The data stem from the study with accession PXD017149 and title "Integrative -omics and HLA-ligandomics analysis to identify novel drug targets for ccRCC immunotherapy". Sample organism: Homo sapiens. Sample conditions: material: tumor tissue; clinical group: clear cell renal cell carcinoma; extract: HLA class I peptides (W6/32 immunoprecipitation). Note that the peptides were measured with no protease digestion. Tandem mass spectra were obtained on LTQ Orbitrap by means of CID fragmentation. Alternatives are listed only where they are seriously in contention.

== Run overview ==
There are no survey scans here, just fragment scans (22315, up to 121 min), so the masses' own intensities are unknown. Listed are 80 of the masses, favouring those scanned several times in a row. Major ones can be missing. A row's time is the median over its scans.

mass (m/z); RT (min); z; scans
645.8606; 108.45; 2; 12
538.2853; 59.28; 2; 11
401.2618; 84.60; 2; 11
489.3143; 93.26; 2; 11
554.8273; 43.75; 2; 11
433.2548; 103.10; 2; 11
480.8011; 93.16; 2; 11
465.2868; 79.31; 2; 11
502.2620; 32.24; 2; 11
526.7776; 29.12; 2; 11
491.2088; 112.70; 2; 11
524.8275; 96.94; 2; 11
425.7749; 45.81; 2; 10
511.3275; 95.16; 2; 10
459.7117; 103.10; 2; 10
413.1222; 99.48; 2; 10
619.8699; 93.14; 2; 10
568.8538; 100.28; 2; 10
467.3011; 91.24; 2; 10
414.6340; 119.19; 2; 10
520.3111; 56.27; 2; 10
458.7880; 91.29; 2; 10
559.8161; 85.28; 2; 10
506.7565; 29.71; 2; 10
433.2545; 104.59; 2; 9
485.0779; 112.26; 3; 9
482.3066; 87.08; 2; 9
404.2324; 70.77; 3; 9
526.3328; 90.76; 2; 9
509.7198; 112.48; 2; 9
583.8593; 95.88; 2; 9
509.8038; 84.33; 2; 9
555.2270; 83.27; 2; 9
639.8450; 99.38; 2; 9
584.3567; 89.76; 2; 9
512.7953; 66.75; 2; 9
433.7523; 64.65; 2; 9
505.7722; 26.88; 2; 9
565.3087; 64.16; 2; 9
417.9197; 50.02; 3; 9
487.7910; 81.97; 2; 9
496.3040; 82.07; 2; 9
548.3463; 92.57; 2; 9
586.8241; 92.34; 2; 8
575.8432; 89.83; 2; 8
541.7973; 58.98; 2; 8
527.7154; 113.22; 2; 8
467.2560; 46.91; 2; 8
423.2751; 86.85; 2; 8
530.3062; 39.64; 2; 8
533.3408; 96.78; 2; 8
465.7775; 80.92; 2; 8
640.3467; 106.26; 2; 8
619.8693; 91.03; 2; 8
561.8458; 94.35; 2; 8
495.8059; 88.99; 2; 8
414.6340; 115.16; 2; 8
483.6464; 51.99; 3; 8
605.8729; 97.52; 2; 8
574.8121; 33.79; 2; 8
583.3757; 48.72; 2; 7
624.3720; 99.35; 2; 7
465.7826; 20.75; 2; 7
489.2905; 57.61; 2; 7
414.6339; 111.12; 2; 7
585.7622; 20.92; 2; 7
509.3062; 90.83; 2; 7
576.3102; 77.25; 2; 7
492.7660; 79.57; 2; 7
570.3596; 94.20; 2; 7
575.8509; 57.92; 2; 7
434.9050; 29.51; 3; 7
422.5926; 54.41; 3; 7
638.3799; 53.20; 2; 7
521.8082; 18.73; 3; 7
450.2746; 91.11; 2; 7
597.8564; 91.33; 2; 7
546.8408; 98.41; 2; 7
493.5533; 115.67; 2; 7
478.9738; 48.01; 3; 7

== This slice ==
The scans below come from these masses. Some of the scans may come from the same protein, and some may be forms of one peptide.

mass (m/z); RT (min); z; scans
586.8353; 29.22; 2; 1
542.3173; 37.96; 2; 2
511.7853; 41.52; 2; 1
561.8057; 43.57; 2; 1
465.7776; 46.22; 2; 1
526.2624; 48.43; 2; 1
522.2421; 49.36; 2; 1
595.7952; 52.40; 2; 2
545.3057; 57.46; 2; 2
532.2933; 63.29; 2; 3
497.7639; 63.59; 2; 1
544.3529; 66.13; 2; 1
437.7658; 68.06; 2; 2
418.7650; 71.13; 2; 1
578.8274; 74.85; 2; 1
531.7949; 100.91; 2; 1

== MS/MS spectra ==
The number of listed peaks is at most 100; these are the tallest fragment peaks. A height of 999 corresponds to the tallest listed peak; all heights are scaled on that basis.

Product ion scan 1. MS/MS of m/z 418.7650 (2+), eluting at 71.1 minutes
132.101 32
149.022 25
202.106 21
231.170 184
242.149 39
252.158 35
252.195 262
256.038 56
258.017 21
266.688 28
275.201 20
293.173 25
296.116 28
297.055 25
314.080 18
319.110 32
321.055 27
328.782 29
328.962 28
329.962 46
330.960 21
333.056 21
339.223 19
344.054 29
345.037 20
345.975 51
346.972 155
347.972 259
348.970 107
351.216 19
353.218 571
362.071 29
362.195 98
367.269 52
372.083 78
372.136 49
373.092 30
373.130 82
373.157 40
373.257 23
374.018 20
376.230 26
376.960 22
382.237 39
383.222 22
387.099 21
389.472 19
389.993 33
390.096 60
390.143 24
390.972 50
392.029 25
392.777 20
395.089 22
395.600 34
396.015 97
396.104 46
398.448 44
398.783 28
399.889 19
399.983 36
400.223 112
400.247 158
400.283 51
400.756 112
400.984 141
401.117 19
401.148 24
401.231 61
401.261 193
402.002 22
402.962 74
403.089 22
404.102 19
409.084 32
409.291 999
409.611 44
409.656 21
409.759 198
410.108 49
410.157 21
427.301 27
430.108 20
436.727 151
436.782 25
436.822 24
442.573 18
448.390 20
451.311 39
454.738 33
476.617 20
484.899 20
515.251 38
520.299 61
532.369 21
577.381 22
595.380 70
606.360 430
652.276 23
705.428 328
Top candidate: VAAPPAVVL
P(correct): 80%
Competing matches: something unlisted, probability 20%
From: StAR-related lipid transfer protein 8 (STARD8, Q92502), if the peptide is right
Explained peaks: 132.101 [y1], 231.170 [y2], 242.149 [b3], 409.759 [precursor-H2O++], 595.380 [y6], 606.360 [b7], 705.428 [b8]

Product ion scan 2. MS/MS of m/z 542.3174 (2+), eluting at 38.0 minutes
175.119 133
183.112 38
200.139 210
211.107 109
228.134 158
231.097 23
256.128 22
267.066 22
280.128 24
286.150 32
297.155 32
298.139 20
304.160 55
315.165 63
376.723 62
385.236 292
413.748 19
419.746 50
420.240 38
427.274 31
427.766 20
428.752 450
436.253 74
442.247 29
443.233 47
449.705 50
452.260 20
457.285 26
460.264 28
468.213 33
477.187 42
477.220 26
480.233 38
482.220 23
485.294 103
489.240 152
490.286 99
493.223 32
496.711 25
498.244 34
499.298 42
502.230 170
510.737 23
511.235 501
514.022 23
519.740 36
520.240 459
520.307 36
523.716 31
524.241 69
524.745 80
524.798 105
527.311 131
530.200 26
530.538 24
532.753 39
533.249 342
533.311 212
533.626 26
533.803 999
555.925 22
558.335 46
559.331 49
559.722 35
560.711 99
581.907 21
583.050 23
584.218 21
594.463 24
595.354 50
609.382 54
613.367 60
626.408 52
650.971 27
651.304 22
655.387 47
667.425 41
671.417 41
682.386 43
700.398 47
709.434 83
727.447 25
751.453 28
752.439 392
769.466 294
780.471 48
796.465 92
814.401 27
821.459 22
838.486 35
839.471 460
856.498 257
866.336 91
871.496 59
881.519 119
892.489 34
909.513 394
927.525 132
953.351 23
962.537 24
Top candidate: NISPLVRER
P(correct): 99%
From: Tumor necrosis factor ligand superfamily member 10 (TNFSF10, P50591)
Explained peaks: 175.119 [y1], 200.139 [a2], 211.107 [b2-NH3], 228.134 [b2], 286.150 [y2-H2O], 297.155 [b3-H2O], 298.139 [b3-NH3], 304.160 [y2], 315.165 [b3], 376.723 [y6-NH3++], 385.236 [y6++], 419.746 [y7-H2O++], 420.240 [y7-NH3++], 428.752 [y7++], 442.247 [y3-H2O], 443.233 [y3-NH3], 460.264 [y3], 485.294 [y8++], 533.311 [precursor-H2O++], 533.803 [precursor-NH3++], 559.331 [y4], 595.354 [internal PLVRE], 655.387 [y5-NH3], 751.453 [y6-H2O], 752.439 [y6-NH3], 769.466 [y6], 780.471 [b7], 838.486 [y7-H2O], 839.471 [y7-NH3], 856.498 [y7], 881.519 [a8], 892.489 [b8-NH3], 909.513 [b8]

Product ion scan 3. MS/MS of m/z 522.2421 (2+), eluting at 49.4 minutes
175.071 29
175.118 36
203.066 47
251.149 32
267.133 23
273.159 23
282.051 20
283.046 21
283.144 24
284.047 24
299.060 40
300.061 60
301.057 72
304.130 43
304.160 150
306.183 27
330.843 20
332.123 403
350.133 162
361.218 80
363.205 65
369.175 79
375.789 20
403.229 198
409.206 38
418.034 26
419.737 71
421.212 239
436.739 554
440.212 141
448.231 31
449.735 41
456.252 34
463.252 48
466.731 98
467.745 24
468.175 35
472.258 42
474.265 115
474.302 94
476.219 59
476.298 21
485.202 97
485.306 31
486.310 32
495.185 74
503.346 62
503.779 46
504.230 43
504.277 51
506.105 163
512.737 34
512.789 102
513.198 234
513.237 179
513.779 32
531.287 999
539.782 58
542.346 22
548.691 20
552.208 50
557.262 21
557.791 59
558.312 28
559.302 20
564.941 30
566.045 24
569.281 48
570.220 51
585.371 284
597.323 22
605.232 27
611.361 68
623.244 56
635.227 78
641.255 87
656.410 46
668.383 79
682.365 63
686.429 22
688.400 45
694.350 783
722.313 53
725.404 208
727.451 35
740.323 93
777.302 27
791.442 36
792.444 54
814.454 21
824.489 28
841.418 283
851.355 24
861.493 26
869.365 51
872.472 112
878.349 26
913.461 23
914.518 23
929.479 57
Top candidate: DSFYGAVER
P(correct): 99%
From: SH3 domain-binding protein 2 (SH3BP2, P78314)
Explained peaks: 175.071 [a2], 175.118 [y1], 203.066 [b2], 304.160 [y2], 332.123 [b3-H2O], 350.133 [b3], 403.229 [y3], 421.212 [y7++], 456.252 [y4-H2O], 474.265 [y4], 485.202 [a4], 495.185 [b4-H2O], 513.198 [b4], 513.237 [precursor-H2O++], 531.287 [y5], 552.208 [b5-H2O], 570.220 [b5], 623.244 [b6-H2O], 641.255 [b6], 694.350 [y6], 722.313 [b7-H2O], 740.323 [b7], 841.418 [y7], 851.355 [b8-H2O], 869.365 [b8]

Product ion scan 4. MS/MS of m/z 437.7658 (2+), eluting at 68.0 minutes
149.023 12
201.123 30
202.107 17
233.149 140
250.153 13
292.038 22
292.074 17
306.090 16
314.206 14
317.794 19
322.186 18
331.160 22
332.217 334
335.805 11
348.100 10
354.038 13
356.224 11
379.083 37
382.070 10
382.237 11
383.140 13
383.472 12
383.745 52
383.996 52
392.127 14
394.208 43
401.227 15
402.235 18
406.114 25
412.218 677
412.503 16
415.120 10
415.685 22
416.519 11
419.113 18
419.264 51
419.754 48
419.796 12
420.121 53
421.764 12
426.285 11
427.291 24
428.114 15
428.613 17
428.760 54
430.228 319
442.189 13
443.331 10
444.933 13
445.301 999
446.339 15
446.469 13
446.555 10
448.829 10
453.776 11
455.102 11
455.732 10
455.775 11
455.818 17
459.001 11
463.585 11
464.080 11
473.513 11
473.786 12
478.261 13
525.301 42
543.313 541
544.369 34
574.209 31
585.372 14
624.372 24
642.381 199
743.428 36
Top candidate: GTATVLVTL
P(correct): 99%
From: Cadherin-5 (CDH5, P33151)
Explained peaks: 201.123 [internal TV], 233.149 [y2], 314.206 [y3-H2O], 331.160 [b4], 332.217 [y3], 402.235 [a5], 412.218 [b5-H2O], 427.291 [y4-H2O], 428.760 [precursor-H2O++], 430.228 [b5], 445.301 [y4], 525.301 [b6-H2O], 543.313 [b6], 544.369 [y5], 624.372 [b7-H2O], 642.381 [b7], 743.428 [b8]

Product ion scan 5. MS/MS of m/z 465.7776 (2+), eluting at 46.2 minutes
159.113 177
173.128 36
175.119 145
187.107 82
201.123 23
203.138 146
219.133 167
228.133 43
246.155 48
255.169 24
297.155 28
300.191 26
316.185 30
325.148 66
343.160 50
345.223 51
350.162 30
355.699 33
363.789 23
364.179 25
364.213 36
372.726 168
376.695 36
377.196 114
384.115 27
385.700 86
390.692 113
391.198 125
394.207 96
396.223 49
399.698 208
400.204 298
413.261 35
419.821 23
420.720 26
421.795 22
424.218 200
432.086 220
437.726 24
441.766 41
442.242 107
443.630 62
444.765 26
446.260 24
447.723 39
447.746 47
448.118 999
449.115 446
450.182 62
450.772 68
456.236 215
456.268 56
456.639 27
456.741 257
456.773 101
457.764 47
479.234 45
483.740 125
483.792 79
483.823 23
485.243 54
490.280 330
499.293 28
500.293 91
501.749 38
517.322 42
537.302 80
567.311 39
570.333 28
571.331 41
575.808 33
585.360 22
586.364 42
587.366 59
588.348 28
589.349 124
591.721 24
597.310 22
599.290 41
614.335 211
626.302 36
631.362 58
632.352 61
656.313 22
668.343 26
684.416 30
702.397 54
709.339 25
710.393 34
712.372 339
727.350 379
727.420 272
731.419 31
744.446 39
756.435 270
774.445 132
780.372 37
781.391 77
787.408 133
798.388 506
Top candidate: SVLNSVRR
P(correct): 60%
Competing matches: something unlisted, probability 40%
From: Cadherin-5 (CDH5, P33151), if the peptide is right
Explained peaks: 159.113 [a2], 175.119 [y1], 187.107 [b2], 300.191 [b3], 316.185 [y5++], 364.213 [y6-NH3++], 372.726 [y6++], 396.223 [b4-H2O], 413.261 [y3-NH3], 456.773 [precursor-H2O++], 500.293 [y4-NH3], 517.322 [y4], 614.335 [y5-NH3], 631.362 [y5], 727.420 [y6-NH3], 744.446 [y6], 756.435 [b7]
Apparently also in the isolation window: AAAQHFTAL [z=2] - 203.138 [y2], 479.234 [b5], 626.302 [b6], 727.350 [b7], 787.408 [y7], 798.388 [b8]

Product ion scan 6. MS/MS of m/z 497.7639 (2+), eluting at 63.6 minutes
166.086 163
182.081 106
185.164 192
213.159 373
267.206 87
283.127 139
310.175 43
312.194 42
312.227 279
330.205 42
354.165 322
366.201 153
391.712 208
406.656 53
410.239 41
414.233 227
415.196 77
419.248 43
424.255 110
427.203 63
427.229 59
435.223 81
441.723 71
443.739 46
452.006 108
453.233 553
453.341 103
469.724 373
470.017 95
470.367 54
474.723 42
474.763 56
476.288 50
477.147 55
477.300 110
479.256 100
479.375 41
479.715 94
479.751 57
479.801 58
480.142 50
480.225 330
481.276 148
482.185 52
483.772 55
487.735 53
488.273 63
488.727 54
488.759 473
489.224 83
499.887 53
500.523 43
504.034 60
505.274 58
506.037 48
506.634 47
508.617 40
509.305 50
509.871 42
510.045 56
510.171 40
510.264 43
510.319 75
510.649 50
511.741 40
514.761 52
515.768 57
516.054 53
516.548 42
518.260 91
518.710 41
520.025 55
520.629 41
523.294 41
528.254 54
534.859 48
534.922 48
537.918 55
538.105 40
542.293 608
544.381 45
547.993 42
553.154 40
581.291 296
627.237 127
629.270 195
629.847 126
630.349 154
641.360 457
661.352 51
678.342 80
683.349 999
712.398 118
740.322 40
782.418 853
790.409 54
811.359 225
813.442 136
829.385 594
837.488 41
Top candidate: SVNLQVATY
P(correct): 99%
From: Ubiquitin recognition factor in ER-associated degradation protein 1 (UFD1, Q92890)
Explained peaks: 182.081 [y1], 283.127 [y2], 354.165 [y3], 414.233 [b4], 435.223 [y4-H2O], 453.233 [y4], 488.759 [precursor-H2O++], 542.293 [b5], 581.291 [y5], 641.360 [b6], 712.398 [b7], 790.409 [y7-H2O], 813.442 [b8]
Apparently also in the isolation window: AMNPTNTVF [z=2] - 166.086 [y1], 366.201 [y3], 629.270 [b6], 678.342 [y6], 829.385 [b8]

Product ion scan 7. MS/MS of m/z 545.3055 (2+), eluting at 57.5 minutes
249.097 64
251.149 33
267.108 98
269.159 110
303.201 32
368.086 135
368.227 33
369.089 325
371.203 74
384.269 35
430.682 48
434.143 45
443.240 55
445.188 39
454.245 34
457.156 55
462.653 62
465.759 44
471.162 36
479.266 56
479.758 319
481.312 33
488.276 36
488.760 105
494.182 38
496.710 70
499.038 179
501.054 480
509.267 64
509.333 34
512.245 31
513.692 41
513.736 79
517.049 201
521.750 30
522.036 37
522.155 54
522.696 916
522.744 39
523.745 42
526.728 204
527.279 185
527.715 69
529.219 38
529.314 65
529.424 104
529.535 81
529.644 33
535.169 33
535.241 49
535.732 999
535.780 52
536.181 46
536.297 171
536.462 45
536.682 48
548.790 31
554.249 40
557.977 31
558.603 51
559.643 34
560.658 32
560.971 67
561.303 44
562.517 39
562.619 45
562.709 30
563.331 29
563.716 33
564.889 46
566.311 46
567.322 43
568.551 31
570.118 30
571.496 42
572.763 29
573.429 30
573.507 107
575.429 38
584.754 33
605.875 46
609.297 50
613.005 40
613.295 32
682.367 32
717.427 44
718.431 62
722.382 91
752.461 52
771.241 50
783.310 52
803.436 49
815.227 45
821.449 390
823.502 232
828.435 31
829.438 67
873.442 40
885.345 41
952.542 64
Top candidate: HEASAILVHL
P(correct): 99%
From: Glutamine amidotransferase-like class 1 domain-containing protein 3, mitochondrial (GATD3, P0DPI2)
Explained peaks: 249.097 [b2-H2O], 251.149 [y2-H2O], 267.108 [b2], 269.159 [y2], 368.227 [y3], 479.758 [b9++], 481.312 [y4], 536.297 [precursor-H2O++], 609.297 [b6], 722.382 [b7], 752.461 [y7], 803.436 [b8-H2O], 821.449 [b8], 823.502 [y8], 952.542 [y9]

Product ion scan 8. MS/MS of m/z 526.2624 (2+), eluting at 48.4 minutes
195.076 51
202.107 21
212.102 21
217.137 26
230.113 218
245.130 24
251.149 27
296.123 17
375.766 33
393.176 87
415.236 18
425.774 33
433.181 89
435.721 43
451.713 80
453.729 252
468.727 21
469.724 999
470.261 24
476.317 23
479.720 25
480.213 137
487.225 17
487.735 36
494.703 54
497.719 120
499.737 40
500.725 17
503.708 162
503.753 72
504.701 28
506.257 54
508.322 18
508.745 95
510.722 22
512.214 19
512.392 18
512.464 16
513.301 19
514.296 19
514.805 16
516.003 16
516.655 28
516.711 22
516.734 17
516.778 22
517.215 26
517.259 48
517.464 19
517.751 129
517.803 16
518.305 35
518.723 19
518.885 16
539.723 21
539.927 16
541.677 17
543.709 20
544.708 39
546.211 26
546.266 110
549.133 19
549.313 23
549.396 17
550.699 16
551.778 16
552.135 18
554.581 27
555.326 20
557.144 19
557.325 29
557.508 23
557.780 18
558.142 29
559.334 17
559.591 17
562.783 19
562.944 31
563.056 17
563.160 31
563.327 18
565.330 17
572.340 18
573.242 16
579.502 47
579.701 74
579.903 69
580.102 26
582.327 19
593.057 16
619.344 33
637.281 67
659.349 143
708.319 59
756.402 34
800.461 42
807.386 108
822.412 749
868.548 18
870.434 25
Top candidate: TQYIIHNY
P(correct): 99%
From: Transforming growth factor-beta receptor-associated protein 1 (TGFBRAP1, Q8WUH2)
Explained peaks: 212.102 [b2-H2O], 230.113 [b2], 296.123 [y2], 393.176 [b3], 433.181 [y3], 506.257 [b4], 517.259 [precursor-H2O++], 517.751 [precursor-NH3++], 546.266 [y4], 619.344 [b5], 659.349 [y5], 756.402 [b6], 822.412 [y6]

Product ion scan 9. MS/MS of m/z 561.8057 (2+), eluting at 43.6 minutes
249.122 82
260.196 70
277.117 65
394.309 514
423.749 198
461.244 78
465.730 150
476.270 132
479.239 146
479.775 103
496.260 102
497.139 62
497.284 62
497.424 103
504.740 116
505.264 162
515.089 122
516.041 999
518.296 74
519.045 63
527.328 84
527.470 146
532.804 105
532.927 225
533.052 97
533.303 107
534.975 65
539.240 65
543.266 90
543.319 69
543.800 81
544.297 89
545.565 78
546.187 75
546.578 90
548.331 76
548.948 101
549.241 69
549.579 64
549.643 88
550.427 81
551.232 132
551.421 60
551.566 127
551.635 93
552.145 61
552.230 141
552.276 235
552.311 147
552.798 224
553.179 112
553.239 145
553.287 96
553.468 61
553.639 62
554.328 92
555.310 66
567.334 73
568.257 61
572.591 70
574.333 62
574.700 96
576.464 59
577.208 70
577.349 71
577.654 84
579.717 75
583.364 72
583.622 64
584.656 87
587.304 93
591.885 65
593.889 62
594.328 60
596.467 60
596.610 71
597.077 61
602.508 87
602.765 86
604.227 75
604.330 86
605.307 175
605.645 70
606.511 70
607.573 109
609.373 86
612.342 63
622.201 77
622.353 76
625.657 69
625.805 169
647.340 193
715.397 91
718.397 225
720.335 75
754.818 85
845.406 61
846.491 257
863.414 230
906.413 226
Top candidate: FEKLESEKL
P(correct): 99%
From: Alpha-parvin (PARVA, Q9NVD7)
Explained peaks: 249.122 [a2], 260.196 [y2], 277.117 [b2], 423.749 [y7++], 476.270 [y4], 496.260 [b8++], 518.296 [b4], 552.798 [precursor-H2O++], 553.287 [precursor-NH3++], 587.304 [y5-H2O], 605.307 [y5], 647.340 [b5], 718.397 [y6], 845.406 [b7-H2O], 846.491 [y7], 863.414 [b7]

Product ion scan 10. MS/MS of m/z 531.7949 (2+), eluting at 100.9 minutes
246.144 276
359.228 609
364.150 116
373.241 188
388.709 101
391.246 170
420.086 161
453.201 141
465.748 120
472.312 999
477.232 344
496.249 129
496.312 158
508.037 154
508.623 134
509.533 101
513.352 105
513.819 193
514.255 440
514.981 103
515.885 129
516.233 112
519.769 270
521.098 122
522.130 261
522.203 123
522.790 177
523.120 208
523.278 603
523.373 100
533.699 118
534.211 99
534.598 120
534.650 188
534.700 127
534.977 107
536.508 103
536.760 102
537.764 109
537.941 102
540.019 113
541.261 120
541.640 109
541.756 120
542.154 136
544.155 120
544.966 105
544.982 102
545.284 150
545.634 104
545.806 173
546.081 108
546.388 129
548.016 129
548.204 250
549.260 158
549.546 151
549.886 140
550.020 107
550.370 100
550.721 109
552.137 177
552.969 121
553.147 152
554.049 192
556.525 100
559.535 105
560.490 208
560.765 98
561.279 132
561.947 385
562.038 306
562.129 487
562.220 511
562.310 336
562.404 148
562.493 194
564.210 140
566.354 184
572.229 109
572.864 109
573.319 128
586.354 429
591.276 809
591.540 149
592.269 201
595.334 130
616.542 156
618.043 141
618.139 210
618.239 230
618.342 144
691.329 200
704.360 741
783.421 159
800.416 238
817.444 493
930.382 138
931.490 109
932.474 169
Top candidate: SEFLNLIGGL
P(correct): 99%
From: Protein S100-A11 (S100A11, P31949)
Explained peaks: 246.144 [y3], 359.228 [y4], 364.150 [b3], 472.312 [y5], 477.232 [b4], 522.790 [precursor-H2O++], 523.278 [precursor-NH3++], 586.354 [y6], 591.276 [b5], 704.360 [b6], 800.416 [b7-NH3], 817.444 [b7], 931.490 [b9]

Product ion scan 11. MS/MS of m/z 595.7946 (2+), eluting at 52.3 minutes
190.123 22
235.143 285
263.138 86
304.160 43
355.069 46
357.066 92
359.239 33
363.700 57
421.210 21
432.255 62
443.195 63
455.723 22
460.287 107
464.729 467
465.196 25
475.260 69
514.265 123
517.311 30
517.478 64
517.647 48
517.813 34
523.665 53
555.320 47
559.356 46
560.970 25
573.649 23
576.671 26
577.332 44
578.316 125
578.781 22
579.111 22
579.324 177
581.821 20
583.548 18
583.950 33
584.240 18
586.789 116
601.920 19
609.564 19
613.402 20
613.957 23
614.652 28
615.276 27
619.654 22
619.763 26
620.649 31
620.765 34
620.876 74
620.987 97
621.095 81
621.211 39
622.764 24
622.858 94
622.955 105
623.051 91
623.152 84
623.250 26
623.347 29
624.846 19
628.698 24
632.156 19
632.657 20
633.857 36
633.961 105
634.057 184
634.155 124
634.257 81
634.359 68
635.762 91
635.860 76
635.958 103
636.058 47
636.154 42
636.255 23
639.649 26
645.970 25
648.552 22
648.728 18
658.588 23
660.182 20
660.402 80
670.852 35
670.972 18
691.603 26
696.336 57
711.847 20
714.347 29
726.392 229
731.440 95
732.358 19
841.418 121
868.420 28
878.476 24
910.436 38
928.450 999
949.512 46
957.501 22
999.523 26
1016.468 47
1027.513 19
Top candidate: YVSDFFKER
P(correct): 99%
From: Phospholipid phosphatase 1 (PLPP1, O14494)
Explained peaks: 235.143 [a2], 263.138 [b2], 304.160 [y2], 363.700 [y5++], 421.210 [y6++], 432.255 [y3], 455.723 [y7-H2O++], 464.729 [y7++], 465.196 [b4], 514.265 [y8++], 579.324 [y4], 586.789 [precursor-H2O++], 726.392 [y5], 841.418 [y6], 910.436 [y7-H2O], 928.450 [y7], 1016.468 [b8], 1027.513 [y8]
Apparently also in the isolation window: EIAM[+15.9949]ATVTALR [z=2] - 359.239 [y3], 460.287 [y4], 559.356 [y5], 660.402 [y6], 731.440 [y7], 732.358 [b7], 878.476 [y8], 949.512 [y9]

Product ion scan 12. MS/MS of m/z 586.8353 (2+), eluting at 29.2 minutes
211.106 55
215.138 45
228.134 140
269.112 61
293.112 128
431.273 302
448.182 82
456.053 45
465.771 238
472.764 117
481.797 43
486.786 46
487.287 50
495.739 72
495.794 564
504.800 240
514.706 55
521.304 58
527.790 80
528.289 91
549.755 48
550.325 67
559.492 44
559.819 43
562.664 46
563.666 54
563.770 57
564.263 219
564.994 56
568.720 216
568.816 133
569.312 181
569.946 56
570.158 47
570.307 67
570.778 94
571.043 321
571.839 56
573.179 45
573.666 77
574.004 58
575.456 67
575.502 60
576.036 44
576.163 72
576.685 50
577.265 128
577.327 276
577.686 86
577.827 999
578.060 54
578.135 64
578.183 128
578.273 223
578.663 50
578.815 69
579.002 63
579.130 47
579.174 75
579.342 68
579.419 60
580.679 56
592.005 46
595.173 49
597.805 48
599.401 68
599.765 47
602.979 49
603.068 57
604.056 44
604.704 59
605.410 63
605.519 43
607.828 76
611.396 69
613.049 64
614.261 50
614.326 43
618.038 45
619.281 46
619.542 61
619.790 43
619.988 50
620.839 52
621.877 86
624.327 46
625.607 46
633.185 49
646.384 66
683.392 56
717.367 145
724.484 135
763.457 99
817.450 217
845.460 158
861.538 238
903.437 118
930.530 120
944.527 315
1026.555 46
Top candidate: none found

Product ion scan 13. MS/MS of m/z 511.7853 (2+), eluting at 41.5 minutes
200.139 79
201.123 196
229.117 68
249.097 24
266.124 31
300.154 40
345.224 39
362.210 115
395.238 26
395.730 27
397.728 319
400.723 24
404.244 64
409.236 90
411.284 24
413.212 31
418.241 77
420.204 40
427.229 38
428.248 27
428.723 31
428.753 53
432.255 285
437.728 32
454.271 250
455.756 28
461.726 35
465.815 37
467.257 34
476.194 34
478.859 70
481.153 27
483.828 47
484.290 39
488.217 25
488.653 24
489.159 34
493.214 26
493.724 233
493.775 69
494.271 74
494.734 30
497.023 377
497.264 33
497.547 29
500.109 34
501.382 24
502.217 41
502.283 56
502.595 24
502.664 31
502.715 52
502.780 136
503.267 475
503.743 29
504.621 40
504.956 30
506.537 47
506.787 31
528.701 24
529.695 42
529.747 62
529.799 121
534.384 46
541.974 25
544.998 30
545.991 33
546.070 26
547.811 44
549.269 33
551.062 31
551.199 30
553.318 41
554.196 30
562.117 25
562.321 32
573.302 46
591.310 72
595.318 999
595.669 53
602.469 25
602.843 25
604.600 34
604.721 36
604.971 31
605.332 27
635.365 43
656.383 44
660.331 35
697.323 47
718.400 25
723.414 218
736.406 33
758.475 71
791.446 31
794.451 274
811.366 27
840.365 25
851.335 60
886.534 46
Top candidate: DIAKYSIGR
P(correct): 99%
From: Phospholipid phosphatase 1 (PLPP1, O14494)
Explained peaks: 200.139 [internal AK], 201.123 [a2], 229.117 [b2], 300.154 [b3], 345.224 [y3], 362.210 [y6++], 397.728 [y7++], 428.248 [b4], 432.255 [y4], 454.271 [y8++], 502.780 [precursor-H2O++], 503.267 [precursor-NH3++], 573.302 [b5-H2O], 591.310 [b5], 595.318 [y5], 660.331 [b6-H2O], 723.414 [y6], 794.451 [y7]
Apparently also in the isolation window: HQKQLTVGL [z=2] - 266.124 [b2], 635.365 [b5], 736.406 [b6], 758.475 [y7], 886.534 [y8]

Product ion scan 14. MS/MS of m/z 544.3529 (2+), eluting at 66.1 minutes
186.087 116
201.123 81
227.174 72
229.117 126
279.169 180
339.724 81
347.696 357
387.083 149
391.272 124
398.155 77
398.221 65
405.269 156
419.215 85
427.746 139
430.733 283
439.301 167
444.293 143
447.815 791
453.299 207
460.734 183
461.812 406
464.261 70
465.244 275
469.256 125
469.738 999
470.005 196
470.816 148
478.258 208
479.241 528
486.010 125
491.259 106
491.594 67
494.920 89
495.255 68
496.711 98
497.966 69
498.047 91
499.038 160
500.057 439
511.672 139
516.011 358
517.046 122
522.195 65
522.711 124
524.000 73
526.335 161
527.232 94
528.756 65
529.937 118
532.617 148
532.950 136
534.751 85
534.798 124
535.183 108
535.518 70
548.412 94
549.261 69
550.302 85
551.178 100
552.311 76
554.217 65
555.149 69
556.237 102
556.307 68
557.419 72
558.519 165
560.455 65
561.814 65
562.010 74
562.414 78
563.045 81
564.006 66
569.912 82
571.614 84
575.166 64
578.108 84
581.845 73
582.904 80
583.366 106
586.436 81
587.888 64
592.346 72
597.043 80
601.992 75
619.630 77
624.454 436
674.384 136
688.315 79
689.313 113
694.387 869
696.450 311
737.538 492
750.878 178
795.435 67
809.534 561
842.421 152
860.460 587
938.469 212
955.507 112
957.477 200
Top candidate: GQIRKLLLF
P(correct): 90%
From: 17S U2 SnRNP complex component HTATSF1 (HTATSF1, O43719)
Explained peaks: 186.087 [b2], 279.169 [y2], 339.724 [b6-H2O++], 405.269 [b7++], 453.299 [b8-NH3++], 461.812 [b8++], 583.366 [b5], 696.450 [b6], 809.534 [b7]

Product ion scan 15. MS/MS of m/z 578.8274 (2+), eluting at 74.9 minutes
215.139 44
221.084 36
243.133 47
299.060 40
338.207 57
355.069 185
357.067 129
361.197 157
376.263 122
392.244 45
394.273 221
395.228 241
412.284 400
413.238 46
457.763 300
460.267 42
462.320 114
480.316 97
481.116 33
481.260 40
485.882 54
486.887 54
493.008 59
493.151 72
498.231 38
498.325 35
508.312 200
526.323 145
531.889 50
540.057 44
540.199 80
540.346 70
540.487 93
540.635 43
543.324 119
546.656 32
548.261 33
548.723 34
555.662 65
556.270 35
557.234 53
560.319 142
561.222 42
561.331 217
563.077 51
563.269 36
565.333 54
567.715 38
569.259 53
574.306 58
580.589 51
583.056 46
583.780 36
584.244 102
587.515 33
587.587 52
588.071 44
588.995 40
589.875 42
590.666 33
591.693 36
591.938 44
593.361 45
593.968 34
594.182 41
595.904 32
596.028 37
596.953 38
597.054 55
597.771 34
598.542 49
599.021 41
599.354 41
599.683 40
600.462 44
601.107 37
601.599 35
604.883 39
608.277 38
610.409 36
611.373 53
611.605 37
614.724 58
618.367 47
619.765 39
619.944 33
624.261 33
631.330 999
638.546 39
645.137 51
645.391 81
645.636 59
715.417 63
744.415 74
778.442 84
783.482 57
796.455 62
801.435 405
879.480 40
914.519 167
Top candidate: EIIGLGNVWR
P(correct): 99%
From: Sodium- and chloride-dependent GABA transporter 3 (SLC6A11, P48066) (or a close relative)
Explained peaks: 215.139 [a2], 243.133 [b2], 338.207 [b3-H2O], 361.197 [y2], 395.228 [b4-H2O], 413.238 [b4], 457.763 [y8++], 460.267 [y3], 498.325 [a5], 508.312 [b5-H2O], 526.323 [b5], 565.333 [b6-H2O], 574.306 [y4], 631.330 [y5], 744.415 [y6], 778.442 [b8-H2O], 796.455 [b8], 801.435 [y7], 914.519 [y8]

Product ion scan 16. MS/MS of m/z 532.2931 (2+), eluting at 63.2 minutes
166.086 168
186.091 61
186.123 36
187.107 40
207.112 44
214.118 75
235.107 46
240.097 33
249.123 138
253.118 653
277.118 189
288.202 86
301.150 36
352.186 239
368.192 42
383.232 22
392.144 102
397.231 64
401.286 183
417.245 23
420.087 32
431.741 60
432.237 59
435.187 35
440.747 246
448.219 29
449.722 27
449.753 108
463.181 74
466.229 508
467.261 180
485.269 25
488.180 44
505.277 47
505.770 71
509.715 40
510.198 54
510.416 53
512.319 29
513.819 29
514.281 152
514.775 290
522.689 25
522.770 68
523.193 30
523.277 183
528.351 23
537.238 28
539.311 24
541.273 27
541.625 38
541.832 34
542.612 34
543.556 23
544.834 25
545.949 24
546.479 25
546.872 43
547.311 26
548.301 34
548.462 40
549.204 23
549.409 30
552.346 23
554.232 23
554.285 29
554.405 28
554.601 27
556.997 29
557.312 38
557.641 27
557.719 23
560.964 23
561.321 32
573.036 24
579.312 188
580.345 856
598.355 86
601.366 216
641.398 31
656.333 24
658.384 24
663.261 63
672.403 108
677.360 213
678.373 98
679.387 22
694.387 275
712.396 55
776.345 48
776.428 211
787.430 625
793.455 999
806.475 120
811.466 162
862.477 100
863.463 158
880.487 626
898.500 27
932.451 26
Top candidate: EQKVLNVSF
P(correct): 99%
From: Alpha-parvin (PARVA, Q9NVD7)
Explained peaks: 166.086 [y1], 186.123 [internal NV-CO], 187.107 [internal VS], 214.118 [internal NV], 235.107 [y2-H2O], 240.097 [b2-H2O], 253.118 [y2], 301.150 [internal NVS], 352.186 [y3], 368.192 [b3-H2O], 397.231 [b7-H2O++], 440.747 [b8-H2O++], 448.219 [y4-H2O], 449.753 [b8++], 466.229 [y4], 467.261 [b4-H2O], 485.269 [b4], 579.312 [y5], 580.345 [b5-H2O], 598.355 [b5], 694.387 [b6-H2O], 712.396 [b6], 793.455 [b7-H2O], 806.475 [y7], 811.466 [b7], 880.487 [b8-H2O], 898.500 [b8]

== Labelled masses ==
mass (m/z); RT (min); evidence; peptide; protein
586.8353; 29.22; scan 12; not assigned; -
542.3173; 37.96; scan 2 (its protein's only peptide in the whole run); NISPLVRER; TNFSF10 (rests on one peptide)
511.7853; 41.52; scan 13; DIAKYSIGR; PLPP1
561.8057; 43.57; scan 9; FEKLESEKL; PARVA
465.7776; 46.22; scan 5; SVLNSVRR (uncertain); CDH5, if the peptide is right
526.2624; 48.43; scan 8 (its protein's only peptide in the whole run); TQYIIHNY; TGFBRAP1 (rests on one peptide)
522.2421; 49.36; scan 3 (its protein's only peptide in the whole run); DSFYGAVER; SH3BP2 (rests on one peptide)
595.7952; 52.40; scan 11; YVSDFFKER; PLPP1
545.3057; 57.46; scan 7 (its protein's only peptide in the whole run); HEASAILVHL; GATD3 (rests on one peptide)
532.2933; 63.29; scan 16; EQKVLNVSF; PARVA
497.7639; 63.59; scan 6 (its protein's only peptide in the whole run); SVNLQVATY; UFD1 (rests on one peptide)
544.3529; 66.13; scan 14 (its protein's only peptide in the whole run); GQIRKLLLF; HTATSF1 (rests on one peptide)
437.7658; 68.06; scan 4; GTATVLVTL; CDH5
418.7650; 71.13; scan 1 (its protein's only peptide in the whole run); VAAPPAVVL (uncertain); STARD8, if the peptide is right (rests on one peptide)
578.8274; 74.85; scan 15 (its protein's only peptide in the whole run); EIIGLGNVWR; SLC6A11 (or a close relative) (rests on one peptide)
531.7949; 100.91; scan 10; SEFLNLIGGL; S100A11

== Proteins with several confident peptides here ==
- Scans 9 and 16: 2 peptides of Alpha-parvin (PARVA, Q9NVD7). These scans cover residues 133-141 and 321-329 of its 372 residues.
- Scans 11 and 13: 2 peptides of Phospholipid phosphatase 1 (PLPP1, O14494). These scans cover residues 117-125 and 245-253 of its 284 residues.